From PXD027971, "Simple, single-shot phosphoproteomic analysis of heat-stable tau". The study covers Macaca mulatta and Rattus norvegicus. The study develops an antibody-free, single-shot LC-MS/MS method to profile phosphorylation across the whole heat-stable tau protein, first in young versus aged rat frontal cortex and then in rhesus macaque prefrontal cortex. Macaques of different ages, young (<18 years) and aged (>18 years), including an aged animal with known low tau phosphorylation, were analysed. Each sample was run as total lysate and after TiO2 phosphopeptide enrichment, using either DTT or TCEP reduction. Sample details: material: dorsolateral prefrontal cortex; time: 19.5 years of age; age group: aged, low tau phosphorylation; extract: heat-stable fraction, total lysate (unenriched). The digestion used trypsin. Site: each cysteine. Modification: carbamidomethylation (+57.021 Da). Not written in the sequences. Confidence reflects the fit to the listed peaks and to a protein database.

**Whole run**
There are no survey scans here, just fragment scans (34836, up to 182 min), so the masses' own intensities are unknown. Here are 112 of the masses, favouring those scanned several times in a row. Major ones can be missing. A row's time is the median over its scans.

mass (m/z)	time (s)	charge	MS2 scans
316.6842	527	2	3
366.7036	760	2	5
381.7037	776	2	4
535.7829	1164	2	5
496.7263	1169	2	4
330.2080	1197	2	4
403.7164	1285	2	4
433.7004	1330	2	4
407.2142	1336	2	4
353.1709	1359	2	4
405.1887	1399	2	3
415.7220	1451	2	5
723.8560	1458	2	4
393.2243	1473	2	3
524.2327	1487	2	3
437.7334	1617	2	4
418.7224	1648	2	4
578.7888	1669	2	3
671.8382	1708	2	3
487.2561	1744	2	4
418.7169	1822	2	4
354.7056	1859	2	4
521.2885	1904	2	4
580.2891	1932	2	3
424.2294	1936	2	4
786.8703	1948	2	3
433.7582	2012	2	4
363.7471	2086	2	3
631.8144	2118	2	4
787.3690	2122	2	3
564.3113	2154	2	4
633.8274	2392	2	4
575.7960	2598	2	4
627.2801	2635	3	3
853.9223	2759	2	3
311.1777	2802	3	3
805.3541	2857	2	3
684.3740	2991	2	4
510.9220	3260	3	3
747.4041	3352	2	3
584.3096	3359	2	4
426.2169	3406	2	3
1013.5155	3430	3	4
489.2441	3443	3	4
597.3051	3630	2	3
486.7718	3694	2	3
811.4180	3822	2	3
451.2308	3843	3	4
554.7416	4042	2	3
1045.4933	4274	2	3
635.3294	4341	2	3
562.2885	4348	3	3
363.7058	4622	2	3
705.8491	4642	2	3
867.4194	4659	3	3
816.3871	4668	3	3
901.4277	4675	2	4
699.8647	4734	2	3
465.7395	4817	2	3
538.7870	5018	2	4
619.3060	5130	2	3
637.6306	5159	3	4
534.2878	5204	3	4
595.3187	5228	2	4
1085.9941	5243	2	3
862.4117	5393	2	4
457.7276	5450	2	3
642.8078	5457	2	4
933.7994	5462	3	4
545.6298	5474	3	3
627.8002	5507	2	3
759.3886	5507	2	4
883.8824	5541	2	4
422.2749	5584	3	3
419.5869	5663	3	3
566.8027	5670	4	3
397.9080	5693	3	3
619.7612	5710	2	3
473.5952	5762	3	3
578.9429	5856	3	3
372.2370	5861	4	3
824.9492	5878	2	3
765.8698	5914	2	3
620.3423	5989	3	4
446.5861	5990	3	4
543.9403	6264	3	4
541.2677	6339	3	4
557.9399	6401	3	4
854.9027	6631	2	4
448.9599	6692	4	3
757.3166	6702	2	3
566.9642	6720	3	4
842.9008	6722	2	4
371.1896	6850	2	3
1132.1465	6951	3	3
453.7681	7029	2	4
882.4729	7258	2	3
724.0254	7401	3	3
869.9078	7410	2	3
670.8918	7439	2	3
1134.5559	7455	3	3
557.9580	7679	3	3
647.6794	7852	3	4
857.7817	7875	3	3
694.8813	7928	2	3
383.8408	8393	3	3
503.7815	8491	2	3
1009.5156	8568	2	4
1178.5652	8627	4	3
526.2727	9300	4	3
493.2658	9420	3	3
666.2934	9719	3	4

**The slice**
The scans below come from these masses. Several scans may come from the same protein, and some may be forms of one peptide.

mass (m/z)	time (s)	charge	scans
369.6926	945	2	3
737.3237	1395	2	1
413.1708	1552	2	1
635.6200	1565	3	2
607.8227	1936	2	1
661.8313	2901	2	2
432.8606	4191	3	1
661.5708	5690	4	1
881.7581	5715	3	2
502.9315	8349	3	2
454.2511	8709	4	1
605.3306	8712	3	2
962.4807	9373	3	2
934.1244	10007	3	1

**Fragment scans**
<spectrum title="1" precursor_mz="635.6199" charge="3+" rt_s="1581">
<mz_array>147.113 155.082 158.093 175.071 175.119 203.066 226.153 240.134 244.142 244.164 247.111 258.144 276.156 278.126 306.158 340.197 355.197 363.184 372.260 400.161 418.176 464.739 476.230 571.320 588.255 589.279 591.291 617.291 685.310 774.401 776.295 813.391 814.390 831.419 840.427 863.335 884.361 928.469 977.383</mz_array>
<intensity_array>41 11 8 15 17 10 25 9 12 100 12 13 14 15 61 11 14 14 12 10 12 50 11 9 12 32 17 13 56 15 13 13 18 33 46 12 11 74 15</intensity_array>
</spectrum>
Call: DSTKDDNSNPGGKTDEPK
Chance of being right: 0.99
Competing matches: none in contention
Annotated peaks: 147.11 y(1)+; 155.08 int. PG; 175.07 a(2)+; 203.07 b(2)+; 226.15 y(2)-H2O+; 244.16 y(2)+; 340.20 int. PGGK; 355.20 y(3)-H2O+; 464.74 y(9)++; 589.28 y(5)+; 774.40 y(7)+; 776.30 b(7)+; 814.39 y(8)-NH3+; 831.42 y(8)+; 863.34 b(8)+; 928.47 y(9)+; 977.38 b(9)+

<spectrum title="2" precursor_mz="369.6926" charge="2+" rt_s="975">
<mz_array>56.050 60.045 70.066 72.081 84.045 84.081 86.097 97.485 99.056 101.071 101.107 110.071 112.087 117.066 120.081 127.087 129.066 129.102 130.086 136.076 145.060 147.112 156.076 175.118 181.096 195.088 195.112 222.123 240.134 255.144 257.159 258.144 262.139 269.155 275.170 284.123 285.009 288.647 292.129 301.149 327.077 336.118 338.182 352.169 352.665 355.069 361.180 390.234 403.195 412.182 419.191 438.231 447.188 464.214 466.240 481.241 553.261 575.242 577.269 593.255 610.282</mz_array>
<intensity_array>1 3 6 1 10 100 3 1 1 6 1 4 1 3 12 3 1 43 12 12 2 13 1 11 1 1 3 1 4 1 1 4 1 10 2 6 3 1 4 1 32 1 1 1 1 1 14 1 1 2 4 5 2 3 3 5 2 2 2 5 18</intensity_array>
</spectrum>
Call: KGYAGDK
Chance of being right: 0.70
Competing matches: none in contention
Annotated peaks: 84.08 K-NH3 immonium; 101.11 a(1)+; 129.10 y(1)-H2O+; 130.09 y(1)-NH3+; 136.08 Y immonium; 147.11 y(1)+; 262.14 y(2)+; 301.15 y(3)-H2O+; 361.18 p-NH3++; 403.20 b(4)-NH3+; 553.26 y(5)+; 575.24 b(6)-NH3+; 593.26 y(6)-NH3+; 610.28 y(6)+

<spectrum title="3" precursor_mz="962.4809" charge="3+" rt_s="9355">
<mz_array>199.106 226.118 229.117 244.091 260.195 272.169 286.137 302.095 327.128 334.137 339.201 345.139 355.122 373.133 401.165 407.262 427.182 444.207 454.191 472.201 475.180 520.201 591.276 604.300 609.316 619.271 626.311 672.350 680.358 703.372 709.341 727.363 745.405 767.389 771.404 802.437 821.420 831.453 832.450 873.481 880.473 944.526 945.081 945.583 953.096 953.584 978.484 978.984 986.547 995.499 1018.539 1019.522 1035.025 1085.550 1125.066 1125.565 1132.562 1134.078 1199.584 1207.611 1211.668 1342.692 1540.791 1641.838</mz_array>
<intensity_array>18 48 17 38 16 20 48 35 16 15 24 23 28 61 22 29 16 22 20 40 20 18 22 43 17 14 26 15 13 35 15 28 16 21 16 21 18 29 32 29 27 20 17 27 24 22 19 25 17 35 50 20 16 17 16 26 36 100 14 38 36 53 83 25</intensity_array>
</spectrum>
Call: AN[+0.9840]GEVFPTLGQETPTPIHDLSASDFLK
Chance of being right: 0.95
Competing matches: none in contention
Annotated peaks: 199.11 int. PT; 229.12 int. EV; 244.09 b(3)+; 260.20 y(2)+; 286.14 int. GEV; 302.10 int. N[+0.9840]GE; 345.14 a(4)+; 355.12 b(4)-H2O+; 373.13 b(4)+; 401.17 int. N[+0.9840]GEV; 407.26 y(3)+; 444.21 a(5)+; 454.19 b(5)-H2O+; 472.20 b(5)+; 591.28 a(6)+; 609.32 y(5)+; 619.27 b(6)+; 626.31 int. PTLGQE; 680.36 y(6)+; 767.39 y(7)+; 821.42 y(15)++; 880.47 y(8)+; 978.48 y(18)++; 978.98 y(18)++ isotope; 995.50 y(9)+; 1035.03 y(19)++; 1085.55 y(20)++; 1125.07 y(21)-H2O++; 1125.57 y(21)-NH3++; 1132.56 y(10)+; 1134.08 y(21)++; 1207.61 y(22)++; 1342.69 y(12)+; 1540.79 y(14)+; 1641.84 y(15)+

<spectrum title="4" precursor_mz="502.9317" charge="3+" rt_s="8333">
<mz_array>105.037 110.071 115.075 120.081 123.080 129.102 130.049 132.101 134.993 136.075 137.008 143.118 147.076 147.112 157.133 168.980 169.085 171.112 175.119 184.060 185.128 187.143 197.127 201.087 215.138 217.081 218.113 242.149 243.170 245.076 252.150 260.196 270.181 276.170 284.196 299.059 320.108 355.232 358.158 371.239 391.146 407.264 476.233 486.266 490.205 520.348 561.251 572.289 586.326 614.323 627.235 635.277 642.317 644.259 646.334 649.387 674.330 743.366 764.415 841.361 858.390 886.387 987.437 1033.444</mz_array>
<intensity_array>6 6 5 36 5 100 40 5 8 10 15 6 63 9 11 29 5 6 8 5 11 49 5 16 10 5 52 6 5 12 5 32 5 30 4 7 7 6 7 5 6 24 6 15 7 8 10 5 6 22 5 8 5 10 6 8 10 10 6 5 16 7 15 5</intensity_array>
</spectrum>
Call: TLRDQEDEIFKL
Chance of being right: 0.99
Competing matches: none in contention
Annotated peaks: 120.08 F immonium; 132.10 y(1)+; 187.14 a(2)+; 197.13 b(2)-H2O+; 215.14 b(2)+; 243.17 y(2)-NH3+; 260.20 y(2)+; 358.16 int. DEI; 371.24 b(3)+; 407.26 y(3)+; 486.27 b(4)+; 520.35 y(4)+; 586.33 a(5)+; 614.32 b(5)+; 649.39 y(5)+; 743.37 b(6)+; 764.42 y(6)+; 841.36 b(7)-NH3+; 858.39 b(7)+; 987.44 b(8)+

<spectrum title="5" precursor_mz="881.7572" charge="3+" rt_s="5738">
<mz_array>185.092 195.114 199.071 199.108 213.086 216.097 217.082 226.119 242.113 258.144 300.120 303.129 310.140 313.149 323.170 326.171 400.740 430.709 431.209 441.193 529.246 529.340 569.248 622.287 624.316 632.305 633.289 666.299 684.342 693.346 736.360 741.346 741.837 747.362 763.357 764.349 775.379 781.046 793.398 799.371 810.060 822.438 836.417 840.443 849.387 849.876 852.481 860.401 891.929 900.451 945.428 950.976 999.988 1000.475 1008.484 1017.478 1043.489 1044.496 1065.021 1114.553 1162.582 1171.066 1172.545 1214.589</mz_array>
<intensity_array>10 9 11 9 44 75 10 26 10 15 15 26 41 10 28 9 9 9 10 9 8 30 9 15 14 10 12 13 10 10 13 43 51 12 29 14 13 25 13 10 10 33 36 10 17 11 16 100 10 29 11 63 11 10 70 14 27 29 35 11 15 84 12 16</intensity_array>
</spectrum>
Call: TNSPDLDTQSLSHSSGTDRDLLQR
Chance of being right: 0.99
Competing matches: none in contention
Annotated peaks: 185.09 int. SP; 199.07 b(2)-NH3+; 213.09 int. PD; 216.10 b(2)+; 217.08 int. DT; 300.12 int. SPD; 303.13 b(3)+; 326.17 int. PDL; 400.74 y(6)++; 441.19 int. PDLD; 529.34 y(4)+; 624.32 y(11)++; 684.34 y(12)-NH3++; 736.36 y(13)++; 781.05 y(21)+++; 810.06 y(22)+++; 836.42 y(15)++; 891.93 y(16)-NH3++; 900.45 y(16)++; 950.98 y(17)++; 999.99 y(18)-NH3++; 1008.48 y(18)++; 1065.02 y(19)++; 1171.07 b(22)++; 1172.55 b(11)+; 1214.59 y(22)++

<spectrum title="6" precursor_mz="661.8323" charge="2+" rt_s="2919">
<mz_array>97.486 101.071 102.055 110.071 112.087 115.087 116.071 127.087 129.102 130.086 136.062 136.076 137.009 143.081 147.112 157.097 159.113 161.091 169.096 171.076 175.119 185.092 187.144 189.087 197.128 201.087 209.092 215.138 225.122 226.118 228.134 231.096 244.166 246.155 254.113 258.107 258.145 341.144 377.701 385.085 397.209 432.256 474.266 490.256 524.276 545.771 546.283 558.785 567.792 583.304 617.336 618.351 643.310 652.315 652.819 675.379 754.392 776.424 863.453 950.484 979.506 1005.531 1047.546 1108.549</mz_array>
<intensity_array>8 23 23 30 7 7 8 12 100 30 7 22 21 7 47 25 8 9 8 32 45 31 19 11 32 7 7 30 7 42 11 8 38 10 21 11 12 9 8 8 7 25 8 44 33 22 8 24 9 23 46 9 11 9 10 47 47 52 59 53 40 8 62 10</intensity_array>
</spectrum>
Call: TSSPSSTGSVSLGR
Chance of being right: 0.99
Competing matches: none in contention
Annotated peaks: 112.09 R-NH3 immonium; 161.09 a(2)+; 171.08 b(2)-H2O+; 175.12 y(1)+; 189.09 b(2)+; 258.11 b(3)-H2O+; 258.15 int. SLG; 432.26 y(4)+; 524.28 y(11)++; 558.79 y(12)-H2O++; 567.79 y(12)++; 618.35 y(6)+; 652.82 p-H2O++; 675.38 y(7)+; 776.42 y(8)+; 863.45 y(9)+; 950.48 y(10)+; 1047.55 y(11)+

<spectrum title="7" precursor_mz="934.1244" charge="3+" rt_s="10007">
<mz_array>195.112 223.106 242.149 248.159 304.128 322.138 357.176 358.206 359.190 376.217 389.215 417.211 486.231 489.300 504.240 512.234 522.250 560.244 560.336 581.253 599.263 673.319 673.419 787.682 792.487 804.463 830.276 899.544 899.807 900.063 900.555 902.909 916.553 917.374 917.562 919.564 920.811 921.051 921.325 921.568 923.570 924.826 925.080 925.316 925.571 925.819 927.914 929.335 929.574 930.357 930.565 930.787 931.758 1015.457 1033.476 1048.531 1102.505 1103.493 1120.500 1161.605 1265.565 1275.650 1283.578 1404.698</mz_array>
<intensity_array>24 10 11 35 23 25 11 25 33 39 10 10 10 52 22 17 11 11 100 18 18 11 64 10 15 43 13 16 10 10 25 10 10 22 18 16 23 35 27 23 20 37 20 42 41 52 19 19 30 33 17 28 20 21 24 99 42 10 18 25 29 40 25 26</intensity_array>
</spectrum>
Call: YGTISPEEGVSYLENLDEMIALQTK
Chance of being right: 0.99
Competing matches: none in contention
Annotated peaks: 242.15 int. LQ; 248.16 y(2)+; 304.13 b(3)-H2O+; 322.14 b(3)+; 357.18 int. LEN; 358.21 y(3)-H2O+; 359.19 y(3)-NH3+; 376.22 y(3)+; 417.21 b(4)-H2O+; 489.30 y(4)+; 504.24 b(5)-H2O+; 512.23 int. PEEGV; 522.25 b(5)+; 560.34 y(5)+; 599.26 int. PEEGVS; 673.42 y(6)+; 804.46 y(7)+; 1015.46 b(10)-H2O+; 1033.48 b(10)+; 1048.53 y(9)+; 1102.51 b(11)-H2O+; 1120.50 b(11)+; 1161.61 y(10)+; 1265.57 b(12)-H2O+; 1275.65 y(11)+; 1283.58 b(12)+; 1404.70 y(12)+

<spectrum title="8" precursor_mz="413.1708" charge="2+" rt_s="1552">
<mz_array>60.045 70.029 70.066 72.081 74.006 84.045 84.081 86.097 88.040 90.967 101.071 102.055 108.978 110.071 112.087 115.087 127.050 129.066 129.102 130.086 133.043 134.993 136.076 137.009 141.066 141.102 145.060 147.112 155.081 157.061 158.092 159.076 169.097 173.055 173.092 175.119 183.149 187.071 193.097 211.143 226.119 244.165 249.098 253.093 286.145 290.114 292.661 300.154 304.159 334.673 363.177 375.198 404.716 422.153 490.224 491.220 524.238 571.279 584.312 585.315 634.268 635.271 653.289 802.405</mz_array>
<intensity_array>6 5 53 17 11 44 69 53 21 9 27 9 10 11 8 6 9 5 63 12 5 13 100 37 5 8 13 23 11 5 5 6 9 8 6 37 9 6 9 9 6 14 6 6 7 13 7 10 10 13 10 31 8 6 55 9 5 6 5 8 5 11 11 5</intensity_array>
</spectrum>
Call: DGYDAER
Chance of being right: 0.99
Competing matches: none in contention
Annotated peaks: 84.05 E-H2O immonium; 88.04 a(1)+; 102.06 E immonium; 112.09 R-NH3 immonium; 136.08 Y immonium; 145.06 a(2)+; 158.09 y(1)-NH3+; 173.06 b(2)+; 175.12 y(1)+; 304.16 y(2)+; 375.20 y(3)+; 490.22 y(4)+; 635.27 y(5)-H2O+; 653.29 y(5)+

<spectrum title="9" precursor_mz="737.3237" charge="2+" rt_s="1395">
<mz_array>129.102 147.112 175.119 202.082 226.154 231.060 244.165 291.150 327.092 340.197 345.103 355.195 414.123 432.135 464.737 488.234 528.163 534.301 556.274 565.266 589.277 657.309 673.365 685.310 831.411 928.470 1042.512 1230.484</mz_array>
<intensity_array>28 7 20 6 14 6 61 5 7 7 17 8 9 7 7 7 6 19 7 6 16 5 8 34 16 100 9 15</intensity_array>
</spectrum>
Relative to scan 1, the neutral mass is about 431.21 Da lighter. Recurring here: scan 1's y(1)+, y(2)+, y(5)+, y(8)+, y(9)+ and y(9)++. Shifted by that mass: scan 1's b(8)+ to 432.14 (b(4)+ here).
Call: DDNSNPGGKTDEPK
Chance of being right: 0.99
Competing matches: none in contention
Annotated peaks: 129.10 y(1)-H2O+; 147.11 y(1)+; 202.08 int. NS; 226.15 y(2)-H2O+; 231.06 b(2)+; 244.17 y(2)+; 327.09 b(3)-H2O+; 340.20 int. PGGK; 345.10 b(3)+; 355.20 y(3)-H2O+; 414.12 b(4)-H2O+; 432.14 b(4)+; 464.74 y(9)++; 488.23 y(4)+; 528.16 b(5)-H2O+; 556.27 y(11)-H2O++; 589.28 y(5)+; 831.41 y(8)+; 928.47 y(9)+; 1042.51 y(10)+; 1230.48 b(12)+

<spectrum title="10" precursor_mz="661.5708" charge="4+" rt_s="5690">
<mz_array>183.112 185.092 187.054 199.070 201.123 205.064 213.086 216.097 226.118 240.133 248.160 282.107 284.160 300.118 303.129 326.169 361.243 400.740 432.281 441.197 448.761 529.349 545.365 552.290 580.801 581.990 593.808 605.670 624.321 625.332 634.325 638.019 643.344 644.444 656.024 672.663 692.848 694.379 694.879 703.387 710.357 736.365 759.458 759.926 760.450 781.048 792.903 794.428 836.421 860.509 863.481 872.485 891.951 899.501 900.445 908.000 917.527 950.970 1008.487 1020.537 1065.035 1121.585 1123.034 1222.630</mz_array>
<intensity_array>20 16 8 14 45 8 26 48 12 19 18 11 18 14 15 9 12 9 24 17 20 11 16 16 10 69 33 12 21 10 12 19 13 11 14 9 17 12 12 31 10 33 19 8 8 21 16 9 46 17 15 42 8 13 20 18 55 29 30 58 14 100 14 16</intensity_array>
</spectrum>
The same neutral mass as scan 5, at another charge. Shared peaks include scan 5's y(6)++, y(11)++, y(13)++, y(15)++, y(16)++, y(17)++, y(18)++ and y(19)++.
Call: TNSPDLDTQSLSHSSGTDRDLLQR
Chance of being right: 0.99
Competing matches: none in contention
Annotated peaks: 199.07 b(2)-NH3+; 216.10 b(2)+; 282.11 int. SPD-H2O; 300.12 int. SPD; 303.13 b(3)+; 326.17 int. PDL; 400.74 y(6)++; 441.20 int. PDLD; 529.35 y(4)+; 580.80 y(10)++; 624.32 y(11)++; 634.33 y(17)+++; 672.66 y(18)+++; 692.85 y(12)++; 710.36 y(19)+++; 736.37 y(13)++; 792.90 y(14)++; 836.42 y(15)++; 891.95 y(16)-NH3++; 900.45 y(16)++; 950.97 y(17)++; 1008.49 y(18)++; 1065.04 y(19)++

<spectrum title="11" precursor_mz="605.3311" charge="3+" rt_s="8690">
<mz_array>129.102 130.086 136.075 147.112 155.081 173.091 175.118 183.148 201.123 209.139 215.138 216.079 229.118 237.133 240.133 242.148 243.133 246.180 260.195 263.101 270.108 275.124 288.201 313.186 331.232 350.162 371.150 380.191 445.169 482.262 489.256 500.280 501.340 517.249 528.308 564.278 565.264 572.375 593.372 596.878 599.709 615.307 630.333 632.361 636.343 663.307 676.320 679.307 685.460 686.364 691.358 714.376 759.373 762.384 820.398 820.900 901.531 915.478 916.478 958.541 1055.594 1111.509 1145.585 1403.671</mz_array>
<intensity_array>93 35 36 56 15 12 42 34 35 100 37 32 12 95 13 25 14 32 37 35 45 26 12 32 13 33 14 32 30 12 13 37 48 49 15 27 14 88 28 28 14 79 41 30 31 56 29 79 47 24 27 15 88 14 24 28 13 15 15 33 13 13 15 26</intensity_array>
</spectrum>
Call: LEHHLEPGDTLAGLALK
Chance of being right: 0.99
Competing matches: none in contention
Annotated peaks: 129.10 y(1)-H2O+; 130.09 y(1)-NH3+; 147.11 y(1)+; 215.14 a(2)+; 242.15 int. LAG; 243.13 b(2)+; 260.20 y(2)+; 270.11 int. PGD; 313.19 int. AGLA; 331.23 y(3)+; 380.19 b(3)+; 489.26 a(4)+; 501.34 y(5)+; 517.25 b(4)+; 528.31 y(11)++; 565.26 b(10)++; 572.38 y(6)+; 630.33 b(5)+; 685.46 y(7)+; 759.37 b(6)+; 901.53 y(9)+; 1055.59 y(11)+; 1111.51 b(10)-H2O+

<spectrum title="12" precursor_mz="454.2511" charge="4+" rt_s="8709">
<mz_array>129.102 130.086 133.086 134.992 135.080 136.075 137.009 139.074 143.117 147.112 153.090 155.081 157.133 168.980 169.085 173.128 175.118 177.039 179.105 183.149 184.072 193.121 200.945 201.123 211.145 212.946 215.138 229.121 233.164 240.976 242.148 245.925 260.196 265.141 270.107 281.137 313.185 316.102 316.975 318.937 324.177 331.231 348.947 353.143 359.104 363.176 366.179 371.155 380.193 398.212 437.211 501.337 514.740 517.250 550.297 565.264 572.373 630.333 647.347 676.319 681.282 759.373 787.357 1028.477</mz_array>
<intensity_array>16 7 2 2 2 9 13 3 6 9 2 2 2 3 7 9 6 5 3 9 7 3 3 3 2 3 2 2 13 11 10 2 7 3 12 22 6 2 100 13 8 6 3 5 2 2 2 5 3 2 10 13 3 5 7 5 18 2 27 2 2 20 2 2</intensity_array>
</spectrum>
Same neutral mass as scan 11, at another charge and at about the same time. The peaks in common include scan 11's b(5)+, b(6)+, b(10)++, y(1)+, y(2)+, y(3)+, y(5)+ and y(6)+.
Call: LEHHLEPGDTLAGLALK
Chance of being right: 0.99
Competing matches: none in contention
Annotated peaks: 129.10 y(1)-H2O+; 130.09 y(1)-NH3+; 147.11 y(1)+; 215.14 a(2)+; 242.15 int. LAG; 260.20 y(2)+; 270.11 int. PGD; 313.19 int. AGLA; 331.23 y(3)+; 371.16 int. PGDT; 380.19 b(3)+; 501.34 y(5)+; 514.74 b(9)++; 517.25 b(4)+; 565.26 b(10)++; 572.37 y(6)+; 630.33 b(5)+; 759.37 b(6)+; 1028.48 b(9)+

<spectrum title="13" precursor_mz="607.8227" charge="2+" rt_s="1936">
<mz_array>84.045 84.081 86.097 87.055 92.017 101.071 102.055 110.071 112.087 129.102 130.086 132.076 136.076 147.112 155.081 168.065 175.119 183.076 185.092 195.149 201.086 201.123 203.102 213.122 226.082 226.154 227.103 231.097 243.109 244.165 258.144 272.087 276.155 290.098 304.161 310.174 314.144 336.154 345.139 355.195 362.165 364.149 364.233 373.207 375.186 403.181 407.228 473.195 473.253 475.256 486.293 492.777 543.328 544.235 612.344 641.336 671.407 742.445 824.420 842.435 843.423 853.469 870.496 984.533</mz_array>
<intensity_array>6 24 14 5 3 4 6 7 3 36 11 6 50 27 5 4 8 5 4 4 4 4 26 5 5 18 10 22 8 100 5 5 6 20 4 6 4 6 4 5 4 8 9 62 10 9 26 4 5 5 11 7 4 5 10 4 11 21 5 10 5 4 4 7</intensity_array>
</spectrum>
Call: TENQAGKIPEK
Chance of being right: 0.99
Competing matches: none in contention
Annotated peaks: 84.05 E-H2O immonium; 84.08 K-NH3 immonium; 86.10 L/I immonium; 87.06 N immonium; 101.07 Q immonium; 102.06 E immonium; 129.10 y(1)-H2O+; 130.09 y(1)-NH3+; 147.11 y(1)+; 203.10 a(2)+; 231.10 b(2)+; 258.14 y(2)-H2O+; 276.16 y(2)+; 314.14 int. NQA; 345.14 b(3)+; 355.20 y(3)-H2O+; 373.21 y(3)+; 473.20 b(4)+; 486.29 y(4)+; 492.78 y(9)++; 544.24 b(5)+; 671.41 y(6)+; 742.45 y(7)+; 824.42 b(8)-H2O+; 842.44 b(8)+; 853.47 y(8)-NH3+; 870.50 y(8)+

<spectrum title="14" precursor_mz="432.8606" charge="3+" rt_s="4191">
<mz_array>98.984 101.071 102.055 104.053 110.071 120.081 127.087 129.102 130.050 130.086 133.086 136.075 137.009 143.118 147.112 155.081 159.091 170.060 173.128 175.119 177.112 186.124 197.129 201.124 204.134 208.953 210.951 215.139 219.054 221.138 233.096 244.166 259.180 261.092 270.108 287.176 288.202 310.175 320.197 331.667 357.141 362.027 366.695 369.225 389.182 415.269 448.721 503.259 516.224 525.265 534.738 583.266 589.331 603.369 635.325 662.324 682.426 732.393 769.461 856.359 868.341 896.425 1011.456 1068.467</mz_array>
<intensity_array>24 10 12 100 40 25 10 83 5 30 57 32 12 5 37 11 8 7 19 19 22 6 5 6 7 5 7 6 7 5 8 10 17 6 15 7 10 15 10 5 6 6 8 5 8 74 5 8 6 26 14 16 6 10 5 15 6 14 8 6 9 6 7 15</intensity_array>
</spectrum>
Call: MPGDSFHSQYK
Chance of being right: 0.99
Competing matches: none in contention
Annotated peaks: 101.07 Q immonium; 104.05 M immonium; 110.07 H immonium; 120.08 F immonium; 129.10 y(1)-H2O+; 130.09 y(1)-NH3+; 136.08 Y immonium; 147.11 y(1)+; 270.11 int. PGD; 310.18 y(2)+; 331.67 y(5)++; 357.14 int. PGDS; 389.18 y(10)+++; 525.27 y(4)+; 534.74 y(9)++; 583.27 y(10)++; 662.32 y(5)+; 896.43 y(7)+; 1011.46 y(8)+; 1068.47 y(9)+

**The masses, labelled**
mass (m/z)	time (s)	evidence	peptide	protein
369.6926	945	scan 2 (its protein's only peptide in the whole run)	KGYAGDK (uncertain)	Lama1, if the peptide is right (rests on one peptide)
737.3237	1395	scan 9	DDNSNPGGKTDEPK	Secretogranin-3 (A0A8J8YHC9)
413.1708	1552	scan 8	DGYDAER	APBA1
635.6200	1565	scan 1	DSTKDDNSNPGGKTDEPK	Secretogranin-3 (A0A8J8YHC9)
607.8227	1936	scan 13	TENQAGKIPEK	Secretogranin-3 (A0A8J8YHC9)
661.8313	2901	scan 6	TSSPSSTGSVSLGR	ABLIM2
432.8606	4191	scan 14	MPGDSFHSQYK	ABLIM2
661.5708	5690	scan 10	TNSPDLDTQSLSHSSGTDRDLLQR	ABLIM2
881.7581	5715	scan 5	TNSPDLDTQSLSHSSGTDRDLLQR	ABLIM2
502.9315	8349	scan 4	TLRDQEDEIFKL	LYSMD1
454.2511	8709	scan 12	LEHHLEPGDTLAGLALK	LYSMD1
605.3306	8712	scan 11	LEHHLEPGDTLAGLALK	LYSMD1
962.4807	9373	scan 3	AN[+0.9840]GEVFPTLGQETPTPIHDLSASDFLK	LYSMD1
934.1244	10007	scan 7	YGTISPEEGVSYLENLDEMIALQTK	Secretogranin-3 (A0A8J8YHC9)

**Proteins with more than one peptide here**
- Scans 1, 7, 9 and 13: 4 peptides of Secretogranin-3 (EGK_17495, A0A8J8YHC9). These scans cover residues 219-229, 316-340 and 385-402 of its 468 residues.
- Scans 3, 4, 11 and 12: 3 peptides of LysM and putative peptidoglycan-binding domain-containing protein 1 (LYSMD1, H9Z8T1). These scans cover residues 40-56, 133-159 and 216-227 of its 227 residues.
- Scans 5, 6, 10 and 14: 3 peptides of Actin-binding LIM protein 2 (ABLIM2, H9G0T0). These scans cover residues 373-386 and 519-553 of its 617 residues.